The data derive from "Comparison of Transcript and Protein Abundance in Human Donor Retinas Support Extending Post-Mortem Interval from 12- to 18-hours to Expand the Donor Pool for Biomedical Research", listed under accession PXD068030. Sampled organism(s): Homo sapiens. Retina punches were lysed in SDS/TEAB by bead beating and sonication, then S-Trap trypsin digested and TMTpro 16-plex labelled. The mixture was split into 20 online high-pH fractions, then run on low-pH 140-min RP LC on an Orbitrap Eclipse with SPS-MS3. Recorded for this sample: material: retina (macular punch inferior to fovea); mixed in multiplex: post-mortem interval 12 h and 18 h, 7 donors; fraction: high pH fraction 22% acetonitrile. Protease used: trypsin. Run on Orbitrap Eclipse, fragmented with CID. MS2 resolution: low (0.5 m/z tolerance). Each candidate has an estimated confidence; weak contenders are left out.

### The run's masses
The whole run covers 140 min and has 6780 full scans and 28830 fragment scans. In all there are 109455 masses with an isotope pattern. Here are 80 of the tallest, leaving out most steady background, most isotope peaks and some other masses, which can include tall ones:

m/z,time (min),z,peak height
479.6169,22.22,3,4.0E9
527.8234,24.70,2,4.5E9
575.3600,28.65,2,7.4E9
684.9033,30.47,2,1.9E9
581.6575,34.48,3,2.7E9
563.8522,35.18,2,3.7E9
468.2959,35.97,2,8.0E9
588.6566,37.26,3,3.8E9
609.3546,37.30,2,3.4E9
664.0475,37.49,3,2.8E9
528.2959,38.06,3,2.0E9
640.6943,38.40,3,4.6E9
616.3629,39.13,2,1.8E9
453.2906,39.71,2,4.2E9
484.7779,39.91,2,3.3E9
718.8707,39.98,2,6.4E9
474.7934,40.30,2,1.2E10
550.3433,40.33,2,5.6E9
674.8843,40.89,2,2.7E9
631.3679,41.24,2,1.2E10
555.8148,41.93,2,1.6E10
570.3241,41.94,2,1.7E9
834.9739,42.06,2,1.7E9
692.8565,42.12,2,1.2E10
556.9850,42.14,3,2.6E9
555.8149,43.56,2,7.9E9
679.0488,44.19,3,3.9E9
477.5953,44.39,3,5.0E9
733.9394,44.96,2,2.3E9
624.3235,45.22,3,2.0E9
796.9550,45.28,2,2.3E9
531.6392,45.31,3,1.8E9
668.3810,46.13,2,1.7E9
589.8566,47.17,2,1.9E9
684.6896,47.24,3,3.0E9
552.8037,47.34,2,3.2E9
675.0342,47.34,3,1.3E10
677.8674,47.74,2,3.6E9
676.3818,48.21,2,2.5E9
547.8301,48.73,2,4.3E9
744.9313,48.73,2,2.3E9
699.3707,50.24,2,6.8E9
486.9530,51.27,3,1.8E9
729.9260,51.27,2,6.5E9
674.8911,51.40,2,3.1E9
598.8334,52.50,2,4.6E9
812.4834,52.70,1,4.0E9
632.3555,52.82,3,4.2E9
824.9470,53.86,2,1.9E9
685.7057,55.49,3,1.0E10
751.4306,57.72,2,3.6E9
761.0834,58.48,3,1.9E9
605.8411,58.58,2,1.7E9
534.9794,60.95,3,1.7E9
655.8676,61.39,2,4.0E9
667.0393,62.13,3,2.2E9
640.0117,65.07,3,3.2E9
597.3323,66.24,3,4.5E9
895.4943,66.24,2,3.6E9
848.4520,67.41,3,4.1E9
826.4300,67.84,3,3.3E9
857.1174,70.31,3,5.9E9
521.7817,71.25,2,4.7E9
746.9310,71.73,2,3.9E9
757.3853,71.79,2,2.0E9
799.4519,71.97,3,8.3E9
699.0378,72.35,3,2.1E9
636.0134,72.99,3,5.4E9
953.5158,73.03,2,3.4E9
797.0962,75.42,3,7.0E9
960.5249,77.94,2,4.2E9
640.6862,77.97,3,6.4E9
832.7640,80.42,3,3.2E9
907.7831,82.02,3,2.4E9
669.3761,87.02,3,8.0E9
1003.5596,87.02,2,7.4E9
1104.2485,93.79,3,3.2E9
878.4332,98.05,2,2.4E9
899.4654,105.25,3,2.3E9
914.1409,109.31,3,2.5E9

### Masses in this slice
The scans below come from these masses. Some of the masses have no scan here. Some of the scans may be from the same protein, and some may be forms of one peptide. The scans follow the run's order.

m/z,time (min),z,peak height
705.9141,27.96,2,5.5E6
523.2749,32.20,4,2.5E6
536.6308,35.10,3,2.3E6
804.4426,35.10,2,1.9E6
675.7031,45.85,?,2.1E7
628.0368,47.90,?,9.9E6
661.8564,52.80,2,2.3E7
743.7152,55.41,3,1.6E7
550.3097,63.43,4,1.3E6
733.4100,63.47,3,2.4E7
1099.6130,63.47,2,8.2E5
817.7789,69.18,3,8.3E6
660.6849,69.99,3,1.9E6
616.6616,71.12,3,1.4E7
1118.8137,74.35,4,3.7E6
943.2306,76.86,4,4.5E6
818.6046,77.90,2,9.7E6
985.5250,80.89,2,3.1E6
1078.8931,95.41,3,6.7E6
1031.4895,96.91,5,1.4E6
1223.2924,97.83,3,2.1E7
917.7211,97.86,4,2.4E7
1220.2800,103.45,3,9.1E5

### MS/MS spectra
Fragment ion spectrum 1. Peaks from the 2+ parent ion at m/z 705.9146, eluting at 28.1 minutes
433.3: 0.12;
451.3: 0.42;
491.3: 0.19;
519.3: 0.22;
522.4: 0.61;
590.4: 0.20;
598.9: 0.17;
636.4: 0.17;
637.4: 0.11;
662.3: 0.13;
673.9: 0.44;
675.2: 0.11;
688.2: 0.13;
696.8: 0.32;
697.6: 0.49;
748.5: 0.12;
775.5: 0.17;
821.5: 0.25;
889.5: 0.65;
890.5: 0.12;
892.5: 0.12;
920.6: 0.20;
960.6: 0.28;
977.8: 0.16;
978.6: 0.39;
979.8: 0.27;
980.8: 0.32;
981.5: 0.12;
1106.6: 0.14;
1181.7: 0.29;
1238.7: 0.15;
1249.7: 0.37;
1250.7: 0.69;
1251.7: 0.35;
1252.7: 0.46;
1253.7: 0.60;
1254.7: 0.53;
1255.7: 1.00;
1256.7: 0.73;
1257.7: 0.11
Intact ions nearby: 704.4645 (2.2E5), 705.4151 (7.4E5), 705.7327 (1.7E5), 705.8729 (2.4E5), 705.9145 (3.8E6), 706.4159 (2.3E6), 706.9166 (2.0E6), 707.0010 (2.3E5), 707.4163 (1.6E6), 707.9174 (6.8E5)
Ranking: {"(+304.21)-GEVNANAK(+304.21)": "75%", "something unlisted": "25%"}
Annotation: 451.3 y1; 522.4 y2; 636.4 y3; 821.5 y5; 920.6 y6; 491.3 b2; 590.4 b3; 775.5 b5; 889.5 b6; 960.6 b7; 433.3 y1-H2O; 696.8 prec-H2O²⁺; 890.5 b6 isotope

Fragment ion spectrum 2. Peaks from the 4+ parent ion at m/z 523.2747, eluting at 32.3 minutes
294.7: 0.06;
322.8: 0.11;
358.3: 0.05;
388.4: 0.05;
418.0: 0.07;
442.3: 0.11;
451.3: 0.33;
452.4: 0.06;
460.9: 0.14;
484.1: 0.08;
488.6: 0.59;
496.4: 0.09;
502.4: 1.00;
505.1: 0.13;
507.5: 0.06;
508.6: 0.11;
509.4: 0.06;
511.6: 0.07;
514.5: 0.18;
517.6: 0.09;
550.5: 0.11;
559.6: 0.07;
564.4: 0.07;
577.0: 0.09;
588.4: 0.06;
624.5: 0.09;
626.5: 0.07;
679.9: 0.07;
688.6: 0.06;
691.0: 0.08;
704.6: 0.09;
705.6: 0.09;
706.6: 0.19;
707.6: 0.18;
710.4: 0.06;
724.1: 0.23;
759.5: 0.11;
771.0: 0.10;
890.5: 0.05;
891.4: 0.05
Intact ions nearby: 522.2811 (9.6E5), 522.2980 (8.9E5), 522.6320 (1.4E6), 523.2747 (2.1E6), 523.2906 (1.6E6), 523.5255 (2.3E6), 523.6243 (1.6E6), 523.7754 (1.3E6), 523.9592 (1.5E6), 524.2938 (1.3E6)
Ranking: {"(+304.21)-HMAAQGDHVEC(+57.02)VK(+304.21)": "99%"}
Annotation: 451.3 y1; 550.5 y2; 710.4 y3; 624.5 y8²⁺; 688.6 y9²⁺; 724.1 y10²⁺; 759.5 y11²⁺; 442.3 b1; 322.8 b3²⁺; 358.3 b4²⁺; 508.6 b7²⁺; 577.0 b8²⁺; 691.0 b10²⁺; 771.0 b11²⁺; 514.5 b11³⁺; 452.4 y1 isotope

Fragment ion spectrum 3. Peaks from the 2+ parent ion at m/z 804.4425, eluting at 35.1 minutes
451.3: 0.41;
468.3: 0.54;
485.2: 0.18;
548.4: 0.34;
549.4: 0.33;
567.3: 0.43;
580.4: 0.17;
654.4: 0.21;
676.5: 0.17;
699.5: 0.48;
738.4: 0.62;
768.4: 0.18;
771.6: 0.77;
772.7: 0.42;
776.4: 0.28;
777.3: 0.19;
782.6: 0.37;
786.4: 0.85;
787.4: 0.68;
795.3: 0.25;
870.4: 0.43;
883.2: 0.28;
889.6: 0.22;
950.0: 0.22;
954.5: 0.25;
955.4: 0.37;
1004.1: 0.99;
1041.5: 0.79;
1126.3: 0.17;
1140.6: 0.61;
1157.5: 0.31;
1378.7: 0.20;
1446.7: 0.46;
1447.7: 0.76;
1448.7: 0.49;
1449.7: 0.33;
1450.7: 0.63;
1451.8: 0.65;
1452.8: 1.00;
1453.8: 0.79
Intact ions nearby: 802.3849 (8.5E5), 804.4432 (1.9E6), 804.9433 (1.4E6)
Ranking: {"(+304.21)-YVSSEGTEK(+304.21)": "99%"}
Annotation: 451.3 y1; 580.4 y2; 738.4 y4; 954.5 y6; 1041.5 y7; 1140.6 y8; 468.3 b1; 567.3 b2; 654.4 b3; 870.4 b5; 1157.5 b8; 795.3 prec-H2O²⁺

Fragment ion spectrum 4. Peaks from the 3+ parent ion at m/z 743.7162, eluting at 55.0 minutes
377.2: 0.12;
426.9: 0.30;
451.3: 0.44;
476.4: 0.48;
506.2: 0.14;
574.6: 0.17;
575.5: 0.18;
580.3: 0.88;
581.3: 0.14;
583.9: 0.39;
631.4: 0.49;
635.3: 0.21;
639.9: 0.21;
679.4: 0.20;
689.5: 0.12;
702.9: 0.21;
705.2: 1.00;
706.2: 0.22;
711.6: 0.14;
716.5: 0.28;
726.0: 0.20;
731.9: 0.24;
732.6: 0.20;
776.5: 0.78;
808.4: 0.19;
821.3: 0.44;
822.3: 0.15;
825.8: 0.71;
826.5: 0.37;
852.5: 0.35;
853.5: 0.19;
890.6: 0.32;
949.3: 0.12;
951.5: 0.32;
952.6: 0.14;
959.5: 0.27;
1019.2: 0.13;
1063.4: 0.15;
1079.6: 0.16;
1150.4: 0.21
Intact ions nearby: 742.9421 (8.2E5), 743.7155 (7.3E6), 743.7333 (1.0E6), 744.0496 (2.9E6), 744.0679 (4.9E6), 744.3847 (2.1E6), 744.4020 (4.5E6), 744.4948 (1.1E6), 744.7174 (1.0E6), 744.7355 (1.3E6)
Ranking: {"(+304.21)-SVTIFVQSNQGEEETTR": "99%"}
Annotation: 377.2 y3; 506.2 y4; 635.3 y5; 821.3 y7; 949.3 y8; 1063.4 y9; 1150.4 y10; 639.9 y11²⁺; 689.5 y12²⁺; 852.5 b5; 426.9 b5²⁺; 951.5 b6; 476.4 b6²⁺; 1079.6 b7; 583.9 b8²⁺; 705.2 b10²⁺; 822.3 y7 isotope; 853.5 b5 isotope; 952.6 b6 isotope

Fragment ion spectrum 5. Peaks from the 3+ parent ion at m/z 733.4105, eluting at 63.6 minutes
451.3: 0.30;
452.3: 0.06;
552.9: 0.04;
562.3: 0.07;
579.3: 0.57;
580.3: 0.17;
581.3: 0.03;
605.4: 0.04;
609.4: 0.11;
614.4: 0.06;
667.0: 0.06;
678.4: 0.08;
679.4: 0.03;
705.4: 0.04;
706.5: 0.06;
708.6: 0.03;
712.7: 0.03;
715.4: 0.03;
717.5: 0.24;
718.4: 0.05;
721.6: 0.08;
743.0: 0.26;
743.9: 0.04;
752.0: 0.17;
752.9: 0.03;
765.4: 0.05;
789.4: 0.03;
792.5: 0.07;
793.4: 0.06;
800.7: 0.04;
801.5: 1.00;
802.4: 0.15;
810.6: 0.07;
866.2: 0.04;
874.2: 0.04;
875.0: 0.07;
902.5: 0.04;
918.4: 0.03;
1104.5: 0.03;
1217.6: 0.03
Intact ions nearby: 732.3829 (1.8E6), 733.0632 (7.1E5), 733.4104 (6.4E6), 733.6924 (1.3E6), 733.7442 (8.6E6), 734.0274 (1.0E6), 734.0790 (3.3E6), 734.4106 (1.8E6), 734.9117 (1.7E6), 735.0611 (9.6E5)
Ranking: {"(+304.21)-VEQQLSDLDTSVQK(+304.21)": "99%"}
Annotation: 451.3 y1; 579.3 y2; 678.4 y3; 765.4 y4; 605.4 y8²⁺; 705.4 y10²⁺; 789.4 b4; 902.5 b5; 1104.5 b7; 552.9 b7²⁺; 1217.6 b8; 609.4 b8²⁺; 667.0 b9²⁺; 717.5 b10²⁺; 810.6 b12²⁺; 562.3 y2-NH3; 752.0 b11-H2O²⁺; 801.5 b12-H2O²⁺; 452.3 y1 isotope; 580.3 y2 isotope; 679.4 y3 isotope

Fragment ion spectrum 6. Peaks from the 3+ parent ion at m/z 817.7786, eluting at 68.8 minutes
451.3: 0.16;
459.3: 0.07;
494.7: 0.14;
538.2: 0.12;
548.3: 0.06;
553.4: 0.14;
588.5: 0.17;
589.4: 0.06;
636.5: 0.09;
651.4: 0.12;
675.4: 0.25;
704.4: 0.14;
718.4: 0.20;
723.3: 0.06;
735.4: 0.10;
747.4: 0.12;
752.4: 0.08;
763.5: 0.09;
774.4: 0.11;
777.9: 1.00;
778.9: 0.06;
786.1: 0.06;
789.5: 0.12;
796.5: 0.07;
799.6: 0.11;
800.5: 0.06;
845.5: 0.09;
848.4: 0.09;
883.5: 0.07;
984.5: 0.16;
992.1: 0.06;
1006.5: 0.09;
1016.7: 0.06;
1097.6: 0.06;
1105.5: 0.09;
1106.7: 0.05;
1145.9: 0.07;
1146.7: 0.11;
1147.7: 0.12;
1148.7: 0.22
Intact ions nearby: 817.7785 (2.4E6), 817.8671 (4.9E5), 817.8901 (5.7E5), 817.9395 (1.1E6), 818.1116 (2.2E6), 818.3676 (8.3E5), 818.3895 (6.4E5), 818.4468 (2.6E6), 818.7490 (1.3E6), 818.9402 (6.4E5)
Ranking: {"(+304.21)-DSEVLSAVADDSLAVSHK(+304.21)": "99%"}
Annotation: 451.3 y1; 588.5 y2; 675.4 y3; 774.4 y4; 845.5 y5; 723.3 y11²⁺; 1016.7 y17²⁺; 735.4 b4; 848.4 b5; 1006.5 b7; 1105.5 b8; 747.4 b12²⁺; 992.1 b17-H2O²⁺; 589.4 y2 isotope; 1106.7 b8 isotope

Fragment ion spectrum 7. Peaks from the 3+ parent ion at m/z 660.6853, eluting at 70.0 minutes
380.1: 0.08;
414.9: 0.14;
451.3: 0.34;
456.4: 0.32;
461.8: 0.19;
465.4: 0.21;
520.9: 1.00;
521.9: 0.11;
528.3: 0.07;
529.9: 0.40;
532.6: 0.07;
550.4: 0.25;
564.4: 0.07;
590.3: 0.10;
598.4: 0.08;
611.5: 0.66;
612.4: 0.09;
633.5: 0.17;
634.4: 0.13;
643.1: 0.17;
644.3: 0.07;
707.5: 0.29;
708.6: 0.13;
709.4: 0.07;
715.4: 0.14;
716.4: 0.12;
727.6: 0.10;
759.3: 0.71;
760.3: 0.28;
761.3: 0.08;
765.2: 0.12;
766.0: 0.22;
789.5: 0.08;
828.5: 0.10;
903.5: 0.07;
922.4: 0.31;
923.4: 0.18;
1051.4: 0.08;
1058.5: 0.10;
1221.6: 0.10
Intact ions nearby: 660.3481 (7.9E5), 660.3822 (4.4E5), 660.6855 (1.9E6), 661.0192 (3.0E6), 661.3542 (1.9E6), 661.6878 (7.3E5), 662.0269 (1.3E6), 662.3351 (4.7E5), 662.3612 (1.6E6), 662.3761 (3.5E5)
Ranking: {"(+304.21)-APLEITEYPC(+57.02)VEVR": "90%"}
Annotation: 759.3 y6; 380.1 y6²⁺; 922.4 y7; 461.8 y7²⁺; 1051.4 y8; 633.5 y10²⁺; 715.4 b4; 828.5 b5; 414.9 b5²⁺; 465.4 b6²⁺; 1058.5 b7; 529.9 b7²⁺; 1221.6 b8; 611.5 b8²⁺; 789.5 b11²⁺; 903.5 b13²⁺; 520.9 b7-H2O²⁺; 760.3 y6 isotope; 923.4 y7 isotope

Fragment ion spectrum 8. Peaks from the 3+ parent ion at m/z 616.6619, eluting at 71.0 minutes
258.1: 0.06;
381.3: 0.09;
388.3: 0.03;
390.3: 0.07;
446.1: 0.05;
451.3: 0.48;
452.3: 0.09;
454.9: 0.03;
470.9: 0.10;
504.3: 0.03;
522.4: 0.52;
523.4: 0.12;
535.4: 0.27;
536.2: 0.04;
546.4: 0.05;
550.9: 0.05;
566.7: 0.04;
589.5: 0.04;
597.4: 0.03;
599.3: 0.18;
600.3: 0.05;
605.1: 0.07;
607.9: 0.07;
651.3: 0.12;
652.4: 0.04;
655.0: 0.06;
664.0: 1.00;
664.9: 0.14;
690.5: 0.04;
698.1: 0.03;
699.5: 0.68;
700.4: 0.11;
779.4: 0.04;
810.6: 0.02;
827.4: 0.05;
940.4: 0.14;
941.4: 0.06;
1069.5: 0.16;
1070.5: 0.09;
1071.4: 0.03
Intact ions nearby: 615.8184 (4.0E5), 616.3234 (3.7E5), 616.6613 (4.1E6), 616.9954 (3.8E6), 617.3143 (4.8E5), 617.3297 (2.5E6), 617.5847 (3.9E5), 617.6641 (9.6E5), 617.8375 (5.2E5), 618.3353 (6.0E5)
Ranking: {"(+304.21)-MFDELEQEAK(+304.21)": "99%"}
Annotation: 451.3 y1; 522.4 y2; 651.3 y3; 779.4 y4; 390.3 y4²⁺; 454.9 y5²⁺; 827.4 b4; 940.4 b5; 470.9 b5²⁺; 1069.5 b6; 535.4 b6²⁺; 599.3 b7²⁺; 664.0 b8²⁺; 699.5 b9²⁺; 504.3 y2-H2O; 452.3 y1 isotope; 523.4 y2 isotope; 652.4 y3 isotope; 941.4 b5 isotope; 1070.5 b6 isotope

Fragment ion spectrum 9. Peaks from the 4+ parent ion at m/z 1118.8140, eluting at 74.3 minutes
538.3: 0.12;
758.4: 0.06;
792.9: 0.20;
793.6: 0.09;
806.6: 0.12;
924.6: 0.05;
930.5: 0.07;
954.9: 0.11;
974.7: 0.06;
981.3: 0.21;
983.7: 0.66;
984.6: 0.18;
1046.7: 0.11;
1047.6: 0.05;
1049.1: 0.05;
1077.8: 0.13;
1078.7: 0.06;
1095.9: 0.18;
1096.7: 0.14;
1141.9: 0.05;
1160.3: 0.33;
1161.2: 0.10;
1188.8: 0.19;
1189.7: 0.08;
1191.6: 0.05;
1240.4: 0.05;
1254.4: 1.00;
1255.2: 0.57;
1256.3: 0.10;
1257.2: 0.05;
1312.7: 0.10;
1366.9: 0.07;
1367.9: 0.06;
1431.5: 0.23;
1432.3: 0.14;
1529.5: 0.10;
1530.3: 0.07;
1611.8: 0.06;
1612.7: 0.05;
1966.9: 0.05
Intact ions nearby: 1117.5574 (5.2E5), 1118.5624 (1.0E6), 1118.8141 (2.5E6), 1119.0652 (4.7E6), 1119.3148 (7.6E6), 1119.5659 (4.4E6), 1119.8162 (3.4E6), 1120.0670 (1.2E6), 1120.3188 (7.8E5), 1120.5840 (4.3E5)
Ranking: {"(+304.21)-YVSSEGTEK(+304.21)EEIMVQGMPQEPVNIEEGDGYSK(+304.21)": "90%"}
Annotation: 538.3 y2; 758.4 y4; 930.5 y6; 1611.8 y12; 806.6 y12²⁺; 983.7 y15²⁺; 1049.1 y16²⁺; 1077.8 y17²⁺; 1141.9 y18²⁺; 924.6 b11²⁺; 981.3 b12²⁺; 1046.7 b13²⁺; 1095.9 b14²⁺; 1160.3 b15²⁺; 1188.8 b16²⁺; 1254.4 b17²⁺; 1366.9 b19²⁺; 1431.5 b20²⁺; 1529.5 b22²⁺; 1612.7 y12 isotope

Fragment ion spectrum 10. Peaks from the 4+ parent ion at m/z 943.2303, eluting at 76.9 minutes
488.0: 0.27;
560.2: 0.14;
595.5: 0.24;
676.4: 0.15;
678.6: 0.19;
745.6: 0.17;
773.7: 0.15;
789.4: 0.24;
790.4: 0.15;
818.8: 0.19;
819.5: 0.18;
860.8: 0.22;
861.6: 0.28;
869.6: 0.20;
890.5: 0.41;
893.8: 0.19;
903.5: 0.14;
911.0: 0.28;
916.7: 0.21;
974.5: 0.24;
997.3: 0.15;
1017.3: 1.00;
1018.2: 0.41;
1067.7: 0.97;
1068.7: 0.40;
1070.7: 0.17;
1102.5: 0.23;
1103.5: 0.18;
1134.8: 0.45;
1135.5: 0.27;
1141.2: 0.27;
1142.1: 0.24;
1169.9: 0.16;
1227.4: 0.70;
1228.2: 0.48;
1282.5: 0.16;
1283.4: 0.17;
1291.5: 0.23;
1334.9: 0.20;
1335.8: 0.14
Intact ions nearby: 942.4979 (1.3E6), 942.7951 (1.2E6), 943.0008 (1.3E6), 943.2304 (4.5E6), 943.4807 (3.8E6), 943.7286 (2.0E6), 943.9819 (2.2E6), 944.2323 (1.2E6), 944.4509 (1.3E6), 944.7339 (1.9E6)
Ranking: {"(+304.21)-EGANINAQSQN(+0.98)GFTPLYMAAQEN(+0.98)HIDVVK(+304.21)": "65%", "(+304.21)-EGANINAQSQN(+0.98)GFTPLYMAAQ(+0.98)ENHIDVVK(+304.21)": "10%", "something unlisted": "25%"}
Localization is not certain.
Annotation for the first candidate: 1017.3 y15²⁺; 678.6 y15³⁺; 1067.7 y16²⁺; 1141.2 y17²⁺; 1169.9 y18²⁺; 1227.4 y19²⁺; 1291.5 y20²⁺; 1334.9 y21²⁺; 890.5 y21³⁺; 676.4 b4; 789.4 b5; 903.5 b6; 1102.5 b8; 595.5 b9²⁺; 869.6 b14²⁺; 818.8 y19³⁺ or b13²⁺; 974.5 b7 or b16²⁺; 790.4 b5 isotope; 1103.5 b8 isotope

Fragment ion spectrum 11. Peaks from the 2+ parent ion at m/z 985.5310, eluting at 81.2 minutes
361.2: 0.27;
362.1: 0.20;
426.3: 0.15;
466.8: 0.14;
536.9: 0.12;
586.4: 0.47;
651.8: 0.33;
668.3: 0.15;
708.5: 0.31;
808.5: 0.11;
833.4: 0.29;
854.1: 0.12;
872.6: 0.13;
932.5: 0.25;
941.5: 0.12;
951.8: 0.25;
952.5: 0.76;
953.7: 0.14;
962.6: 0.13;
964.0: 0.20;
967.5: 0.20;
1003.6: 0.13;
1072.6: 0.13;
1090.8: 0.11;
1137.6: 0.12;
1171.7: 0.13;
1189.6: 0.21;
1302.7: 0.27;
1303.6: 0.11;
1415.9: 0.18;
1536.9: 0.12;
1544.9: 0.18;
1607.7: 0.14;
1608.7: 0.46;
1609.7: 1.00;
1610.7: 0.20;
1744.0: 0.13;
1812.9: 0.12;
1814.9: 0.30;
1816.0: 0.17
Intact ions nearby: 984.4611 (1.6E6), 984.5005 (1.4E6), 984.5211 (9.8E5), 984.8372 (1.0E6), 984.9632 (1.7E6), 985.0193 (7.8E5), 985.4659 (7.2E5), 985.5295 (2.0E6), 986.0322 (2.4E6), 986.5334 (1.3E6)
Ranking: {"(+304.21)-EGQVDVASVLLEAGAAH": "99%"}
Annotation: 426.3 y5; 668.3 y7; 967.5 y10; 1137.6 y12; 1536.9 y16; 833.4 b5; 932.5 b6; 1003.6 b7; 1189.6 b9; 1302.7 b10; 1415.9 b11; 1544.9 b12; 1744.0 b15; 1814.9 b16; 1072.6 b8-H2O; 1171.7 b9-H2O; 1303.6 b10 isotope; 1816.0 b16 isotope

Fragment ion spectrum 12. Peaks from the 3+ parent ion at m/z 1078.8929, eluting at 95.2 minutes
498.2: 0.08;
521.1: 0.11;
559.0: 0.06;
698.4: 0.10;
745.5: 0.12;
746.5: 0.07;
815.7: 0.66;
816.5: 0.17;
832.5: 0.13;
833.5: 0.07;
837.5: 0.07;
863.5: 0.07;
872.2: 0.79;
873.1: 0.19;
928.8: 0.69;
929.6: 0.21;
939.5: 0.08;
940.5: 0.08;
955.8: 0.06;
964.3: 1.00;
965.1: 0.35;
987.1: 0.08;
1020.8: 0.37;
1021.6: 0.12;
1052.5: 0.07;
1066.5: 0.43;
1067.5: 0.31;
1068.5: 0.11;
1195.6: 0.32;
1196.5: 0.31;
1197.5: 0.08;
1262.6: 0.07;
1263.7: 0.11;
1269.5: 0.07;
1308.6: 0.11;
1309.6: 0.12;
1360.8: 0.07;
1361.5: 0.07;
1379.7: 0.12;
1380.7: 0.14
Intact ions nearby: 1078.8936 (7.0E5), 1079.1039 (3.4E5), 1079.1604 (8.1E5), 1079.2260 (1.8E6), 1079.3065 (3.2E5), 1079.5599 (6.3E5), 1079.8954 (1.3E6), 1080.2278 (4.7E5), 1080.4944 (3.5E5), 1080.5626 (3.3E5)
Ranking: {"(+304.21)-QAGLASPENSEQLIIALEPEAASIYC(+57.02)R": "90%"}
Annotation: 498.2 y3; 698.4 y5; 1066.5 y9; 1195.6 y10; 1308.6 y11; 1379.7 y12; 745.5 b5; 832.5 b6; 815.7 b13²⁺; 872.2 b14²⁺; 928.8 b15²⁺; 964.3 b16²⁺; 1020.8 b17²⁺; 1269.5 b22²⁺; 746.5 b5 isotope; 833.5 b6 isotope; 1067.5 y9 isotope

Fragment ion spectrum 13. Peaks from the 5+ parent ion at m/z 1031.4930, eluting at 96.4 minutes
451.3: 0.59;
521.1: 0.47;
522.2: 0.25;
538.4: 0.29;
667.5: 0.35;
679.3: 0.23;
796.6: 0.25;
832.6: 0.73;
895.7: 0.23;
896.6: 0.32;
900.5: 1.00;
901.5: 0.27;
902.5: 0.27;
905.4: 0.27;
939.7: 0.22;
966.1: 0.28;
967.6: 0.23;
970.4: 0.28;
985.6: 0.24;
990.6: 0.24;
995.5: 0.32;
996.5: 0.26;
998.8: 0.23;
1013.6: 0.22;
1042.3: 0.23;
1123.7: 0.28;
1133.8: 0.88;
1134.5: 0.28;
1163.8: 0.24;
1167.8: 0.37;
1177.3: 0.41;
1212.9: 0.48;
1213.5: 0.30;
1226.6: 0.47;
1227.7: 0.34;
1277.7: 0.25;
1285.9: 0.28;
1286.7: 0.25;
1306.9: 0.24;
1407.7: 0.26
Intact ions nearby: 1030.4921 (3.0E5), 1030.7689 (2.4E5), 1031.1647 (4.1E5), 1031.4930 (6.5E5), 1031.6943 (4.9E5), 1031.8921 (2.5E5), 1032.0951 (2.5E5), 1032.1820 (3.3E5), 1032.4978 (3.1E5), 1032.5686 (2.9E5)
Ranking: {"(+304.21)-FSM(+15.99)DVPVSDLAENDEIYDPQITSPYENVPSQSFFSSEESK(+304.21) with an M+1 precursor": "85%", "something unlisted": "15%"}
Annotation: 451.3 y1; 538.4 y2; 667.5 y3; 796.6 y4; 970.4 y6; 832.6 y12²⁺; 1133.8 y17²⁺; 1177.3 y18²⁺; 900.5 b5; 985.6 b15²⁺; 1123.7 b17²⁺; 901.5 b5 isotope

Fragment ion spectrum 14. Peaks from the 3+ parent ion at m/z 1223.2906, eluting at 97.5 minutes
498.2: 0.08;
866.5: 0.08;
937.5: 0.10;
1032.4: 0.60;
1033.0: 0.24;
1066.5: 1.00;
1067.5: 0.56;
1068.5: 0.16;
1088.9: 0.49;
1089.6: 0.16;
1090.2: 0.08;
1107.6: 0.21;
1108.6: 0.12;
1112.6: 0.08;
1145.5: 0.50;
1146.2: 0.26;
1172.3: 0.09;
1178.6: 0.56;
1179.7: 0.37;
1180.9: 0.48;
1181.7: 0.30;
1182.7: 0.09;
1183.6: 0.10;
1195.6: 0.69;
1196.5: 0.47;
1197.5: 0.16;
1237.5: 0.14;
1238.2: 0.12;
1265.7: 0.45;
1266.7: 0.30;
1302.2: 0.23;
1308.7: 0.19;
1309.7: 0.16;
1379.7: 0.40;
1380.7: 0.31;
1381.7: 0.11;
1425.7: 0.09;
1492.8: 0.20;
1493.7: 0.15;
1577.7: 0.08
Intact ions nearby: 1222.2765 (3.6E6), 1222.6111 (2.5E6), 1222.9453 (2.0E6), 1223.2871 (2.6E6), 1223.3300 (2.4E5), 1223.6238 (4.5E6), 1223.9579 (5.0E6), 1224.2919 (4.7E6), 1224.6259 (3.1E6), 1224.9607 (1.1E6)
Compared with scan 12, the neutral mass is about 433.19 Da heavier. Shared peaks include that scan's y3, y9, y10, y11 and y12. Shifted by that mass, divided by the ion's charge: scan 12's b5 to 1178.6 (b9 here), b6 to 1265.7 (b10 here), b15²⁺ to 1145.5 (b19²⁺ here), b16²⁺ to 1180.9 (b20²⁺ here), b17²⁺ to 1237.5 (b21²⁺ here).
Ranking: {"(+304.21)-QAAYQAGLASPENSEQLIIALEPEAASIYC(+57.02)R": "90%"}
Annotation: 498.2 y3; 1066.5 y9; 1195.6 y10; 1308.7 y11; 1379.7 y12; 1492.8 y13; 866.5 b5; 937.5 b6; 1107.6 b8; 1178.6 b9; 1265.7 b10; 1145.5 b19²⁺; 1180.9 b20²⁺; 1237.5 b21²⁺; 1032.4 y18²⁺ or b17²⁺; 1088.9 b18²⁺ or y19²⁺; 1067.5 y9 isotope; 1108.6 b8 isotope; 1179.7 b9 isotope; 1196.5 y10 isotope; 1266.7 b10 isotope; 1309.7 y11 isotope; 1380.7 y12 isotope; 1493.7 y13 isotope

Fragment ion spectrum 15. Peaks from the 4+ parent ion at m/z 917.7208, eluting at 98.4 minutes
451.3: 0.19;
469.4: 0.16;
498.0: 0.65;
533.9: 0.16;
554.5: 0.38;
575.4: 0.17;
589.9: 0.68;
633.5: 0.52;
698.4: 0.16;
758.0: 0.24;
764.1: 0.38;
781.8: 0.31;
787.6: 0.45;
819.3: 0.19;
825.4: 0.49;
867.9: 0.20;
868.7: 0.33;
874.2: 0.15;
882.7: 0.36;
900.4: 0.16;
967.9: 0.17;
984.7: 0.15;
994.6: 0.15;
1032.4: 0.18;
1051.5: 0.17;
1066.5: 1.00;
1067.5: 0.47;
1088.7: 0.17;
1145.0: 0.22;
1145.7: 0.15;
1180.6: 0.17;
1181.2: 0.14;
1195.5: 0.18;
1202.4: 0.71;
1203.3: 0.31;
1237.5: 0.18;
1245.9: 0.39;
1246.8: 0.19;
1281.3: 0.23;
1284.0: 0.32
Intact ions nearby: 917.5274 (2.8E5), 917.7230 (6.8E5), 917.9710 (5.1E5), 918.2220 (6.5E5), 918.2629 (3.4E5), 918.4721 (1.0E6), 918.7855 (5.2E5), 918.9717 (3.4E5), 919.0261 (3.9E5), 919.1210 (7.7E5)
The same neutral mass as scan 14, at another charge. Shared peaks include that scan's b20²⁺, y3, y9 and y10.
Ranking: {"(+304.21)-QAAYQAGLASPENSEQLIIALEPEAASIYC(+57.02)R": "90%"}
Annotation: 498.0 y3; 698.4 y5; 1066.5 y9; 533.9 y9²⁺; 1195.5 y10; 1202.4 y21²⁺; 1245.9 y22²⁺; 1281.3 y23²⁺; 575.4 b3; 469.4 b6²⁺; 994.6 b7; 1088.7 b18²⁺; 1180.6 b20²⁺; 1032.4 y18²⁺ or b17²⁺; 1067.5 y9 isotope

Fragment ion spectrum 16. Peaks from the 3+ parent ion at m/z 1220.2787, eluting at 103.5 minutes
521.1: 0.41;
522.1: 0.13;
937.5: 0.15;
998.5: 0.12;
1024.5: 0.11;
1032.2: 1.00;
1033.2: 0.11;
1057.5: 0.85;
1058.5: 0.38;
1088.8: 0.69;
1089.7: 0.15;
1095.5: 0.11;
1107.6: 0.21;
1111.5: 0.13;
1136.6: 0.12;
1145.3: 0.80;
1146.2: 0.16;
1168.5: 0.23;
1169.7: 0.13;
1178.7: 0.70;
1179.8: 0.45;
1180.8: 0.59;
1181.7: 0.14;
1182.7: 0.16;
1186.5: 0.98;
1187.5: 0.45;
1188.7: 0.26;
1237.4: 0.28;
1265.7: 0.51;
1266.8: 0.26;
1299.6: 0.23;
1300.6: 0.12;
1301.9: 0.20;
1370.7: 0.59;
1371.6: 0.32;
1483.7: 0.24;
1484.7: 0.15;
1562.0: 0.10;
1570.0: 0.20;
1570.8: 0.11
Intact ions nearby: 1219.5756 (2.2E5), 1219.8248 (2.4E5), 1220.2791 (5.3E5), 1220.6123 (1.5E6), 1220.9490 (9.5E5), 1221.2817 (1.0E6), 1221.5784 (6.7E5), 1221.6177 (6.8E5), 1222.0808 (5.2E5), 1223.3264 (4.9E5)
Ranking: {"(+304.21)-QAAYQAGLASPENSEQLIIALEPEAASIYC(+47.98)R": "35%", "something unlisted": "65%"}
Annotation: 1057.5 y9; 1186.5 y10; 1299.6 y11; 1370.7 y12; 1483.7 y13; 937.5 b6; 1107.6 b8; 1178.7 b9; 1265.7 b10; 1032.2 b17²⁺; 1088.8 b18²⁺; 1145.3 b19²⁺; 1180.8 b20²⁺; 1237.4 b21²⁺; 1301.9 b22²⁺; 1168.5 y10-H2O; 1136.6 b19-H2O²⁺ or b19-NH3²⁺; 1058.5 y9 isotope; 1169.7 y10-H2O isotope; 1179.8 b9 isotope; 1187.5 y10 isotope; 1266.8 b10 isotope; 1300.6 y11 isotope; 1371.6 y12 isotope; 1484.7 y13 isotope

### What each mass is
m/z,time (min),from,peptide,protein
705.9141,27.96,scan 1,(+304.21)-GEVNANAK(+304.21) (uncertain),-
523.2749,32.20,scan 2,(+304.21)-HMAAQGDHVEC(+57.02)VK(+304.21),ANK2
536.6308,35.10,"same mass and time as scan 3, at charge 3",(+304.21)-YVSSEGTEK(+304.21),ANK2
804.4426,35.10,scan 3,(+304.21)-YVSSEGTEK(+304.21),ANK2
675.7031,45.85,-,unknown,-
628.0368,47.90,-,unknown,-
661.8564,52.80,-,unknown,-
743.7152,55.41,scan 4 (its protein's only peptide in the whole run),(+304.21)-SVTIFVQSNQGEEETTR,TXNL1 (rests on one peptide)
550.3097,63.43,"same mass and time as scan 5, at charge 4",(+304.21)-VEQQLSDLDTSVQK(+304.21),ANK2
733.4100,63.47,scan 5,(+304.21)-VEQQLSDLDTSVQK(+304.21),ANK2
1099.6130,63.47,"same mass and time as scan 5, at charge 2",(+304.21)-VEQQLSDLDTSVQK(+304.21),ANK2
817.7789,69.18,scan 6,(+304.21)-DSEVLSAVADDSLAVSHK(+304.21),ANK2
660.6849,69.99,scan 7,(+304.21)-APLEITEYPC(+57.02)VEVR,ANK2
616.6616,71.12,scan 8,(+304.21)-MFDELEQEAK(+304.21),ANK2
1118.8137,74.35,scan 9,(+304.21)-YVSSEGTEK(+304.21)EEIMVQGMPQEPVNIEEGDGYSK(+304.21),ANK2
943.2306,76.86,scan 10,(+304.21)-EGANINAQSQN(+0.98)GFTPLYMAAQEN(+0.98)HIDVVK(+304.21) (uncertain),"ANK2, if the peptide is right"
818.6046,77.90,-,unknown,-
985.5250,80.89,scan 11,(+304.21)-EGQVDVASVLLEAGAAH,ANK2
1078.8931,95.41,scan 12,(+304.21)-QAGLASPENSEQLIIALEPEAASIYC(+57.02)R,HSPA12A
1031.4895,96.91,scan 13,(+304.21)-FSM(+15.99)DVPVSDLAENDEIYDPQITSPYENVPSQSFFSSEESK(+304.21) with an M+1 precursor,ANK2
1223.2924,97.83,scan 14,(+304.21)-QAAYQAGLASPENSEQLIIALEPEAASIYC(+57.02)R,HSPA12A
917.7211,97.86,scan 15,(+304.21)-QAAYQAGLASPENSEQLIIALEPEAASIYC(+57.02)R,HSPA12A
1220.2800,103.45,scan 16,(+304.21)-QAAYQAGLASPENSEQLIIALEPEAASIYC(+47.98)R (only a guess),"HSPA12A, if the peptide is right"

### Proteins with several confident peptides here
- Scans 2, 3, 5, 6, 7, 8, 9, 11 and 13: 9 peptides of Ankyrin-2 (ANK2, Q01484). These scans cover residues 337-349, 540-556, 1607-1620, 2417-2434, 2597-2606, 2904-2943, 3357-3370 and 3907-3938 of its 3957 residues. Scan 10 may belong here too.
- Scans 12, 14 and 15: 2 peptides of Heat shock 70 kDa protein 12A (HSPA12A, O43301). These scans cover residues 217-247 of its 675 residues. Scan 16 may belong here too.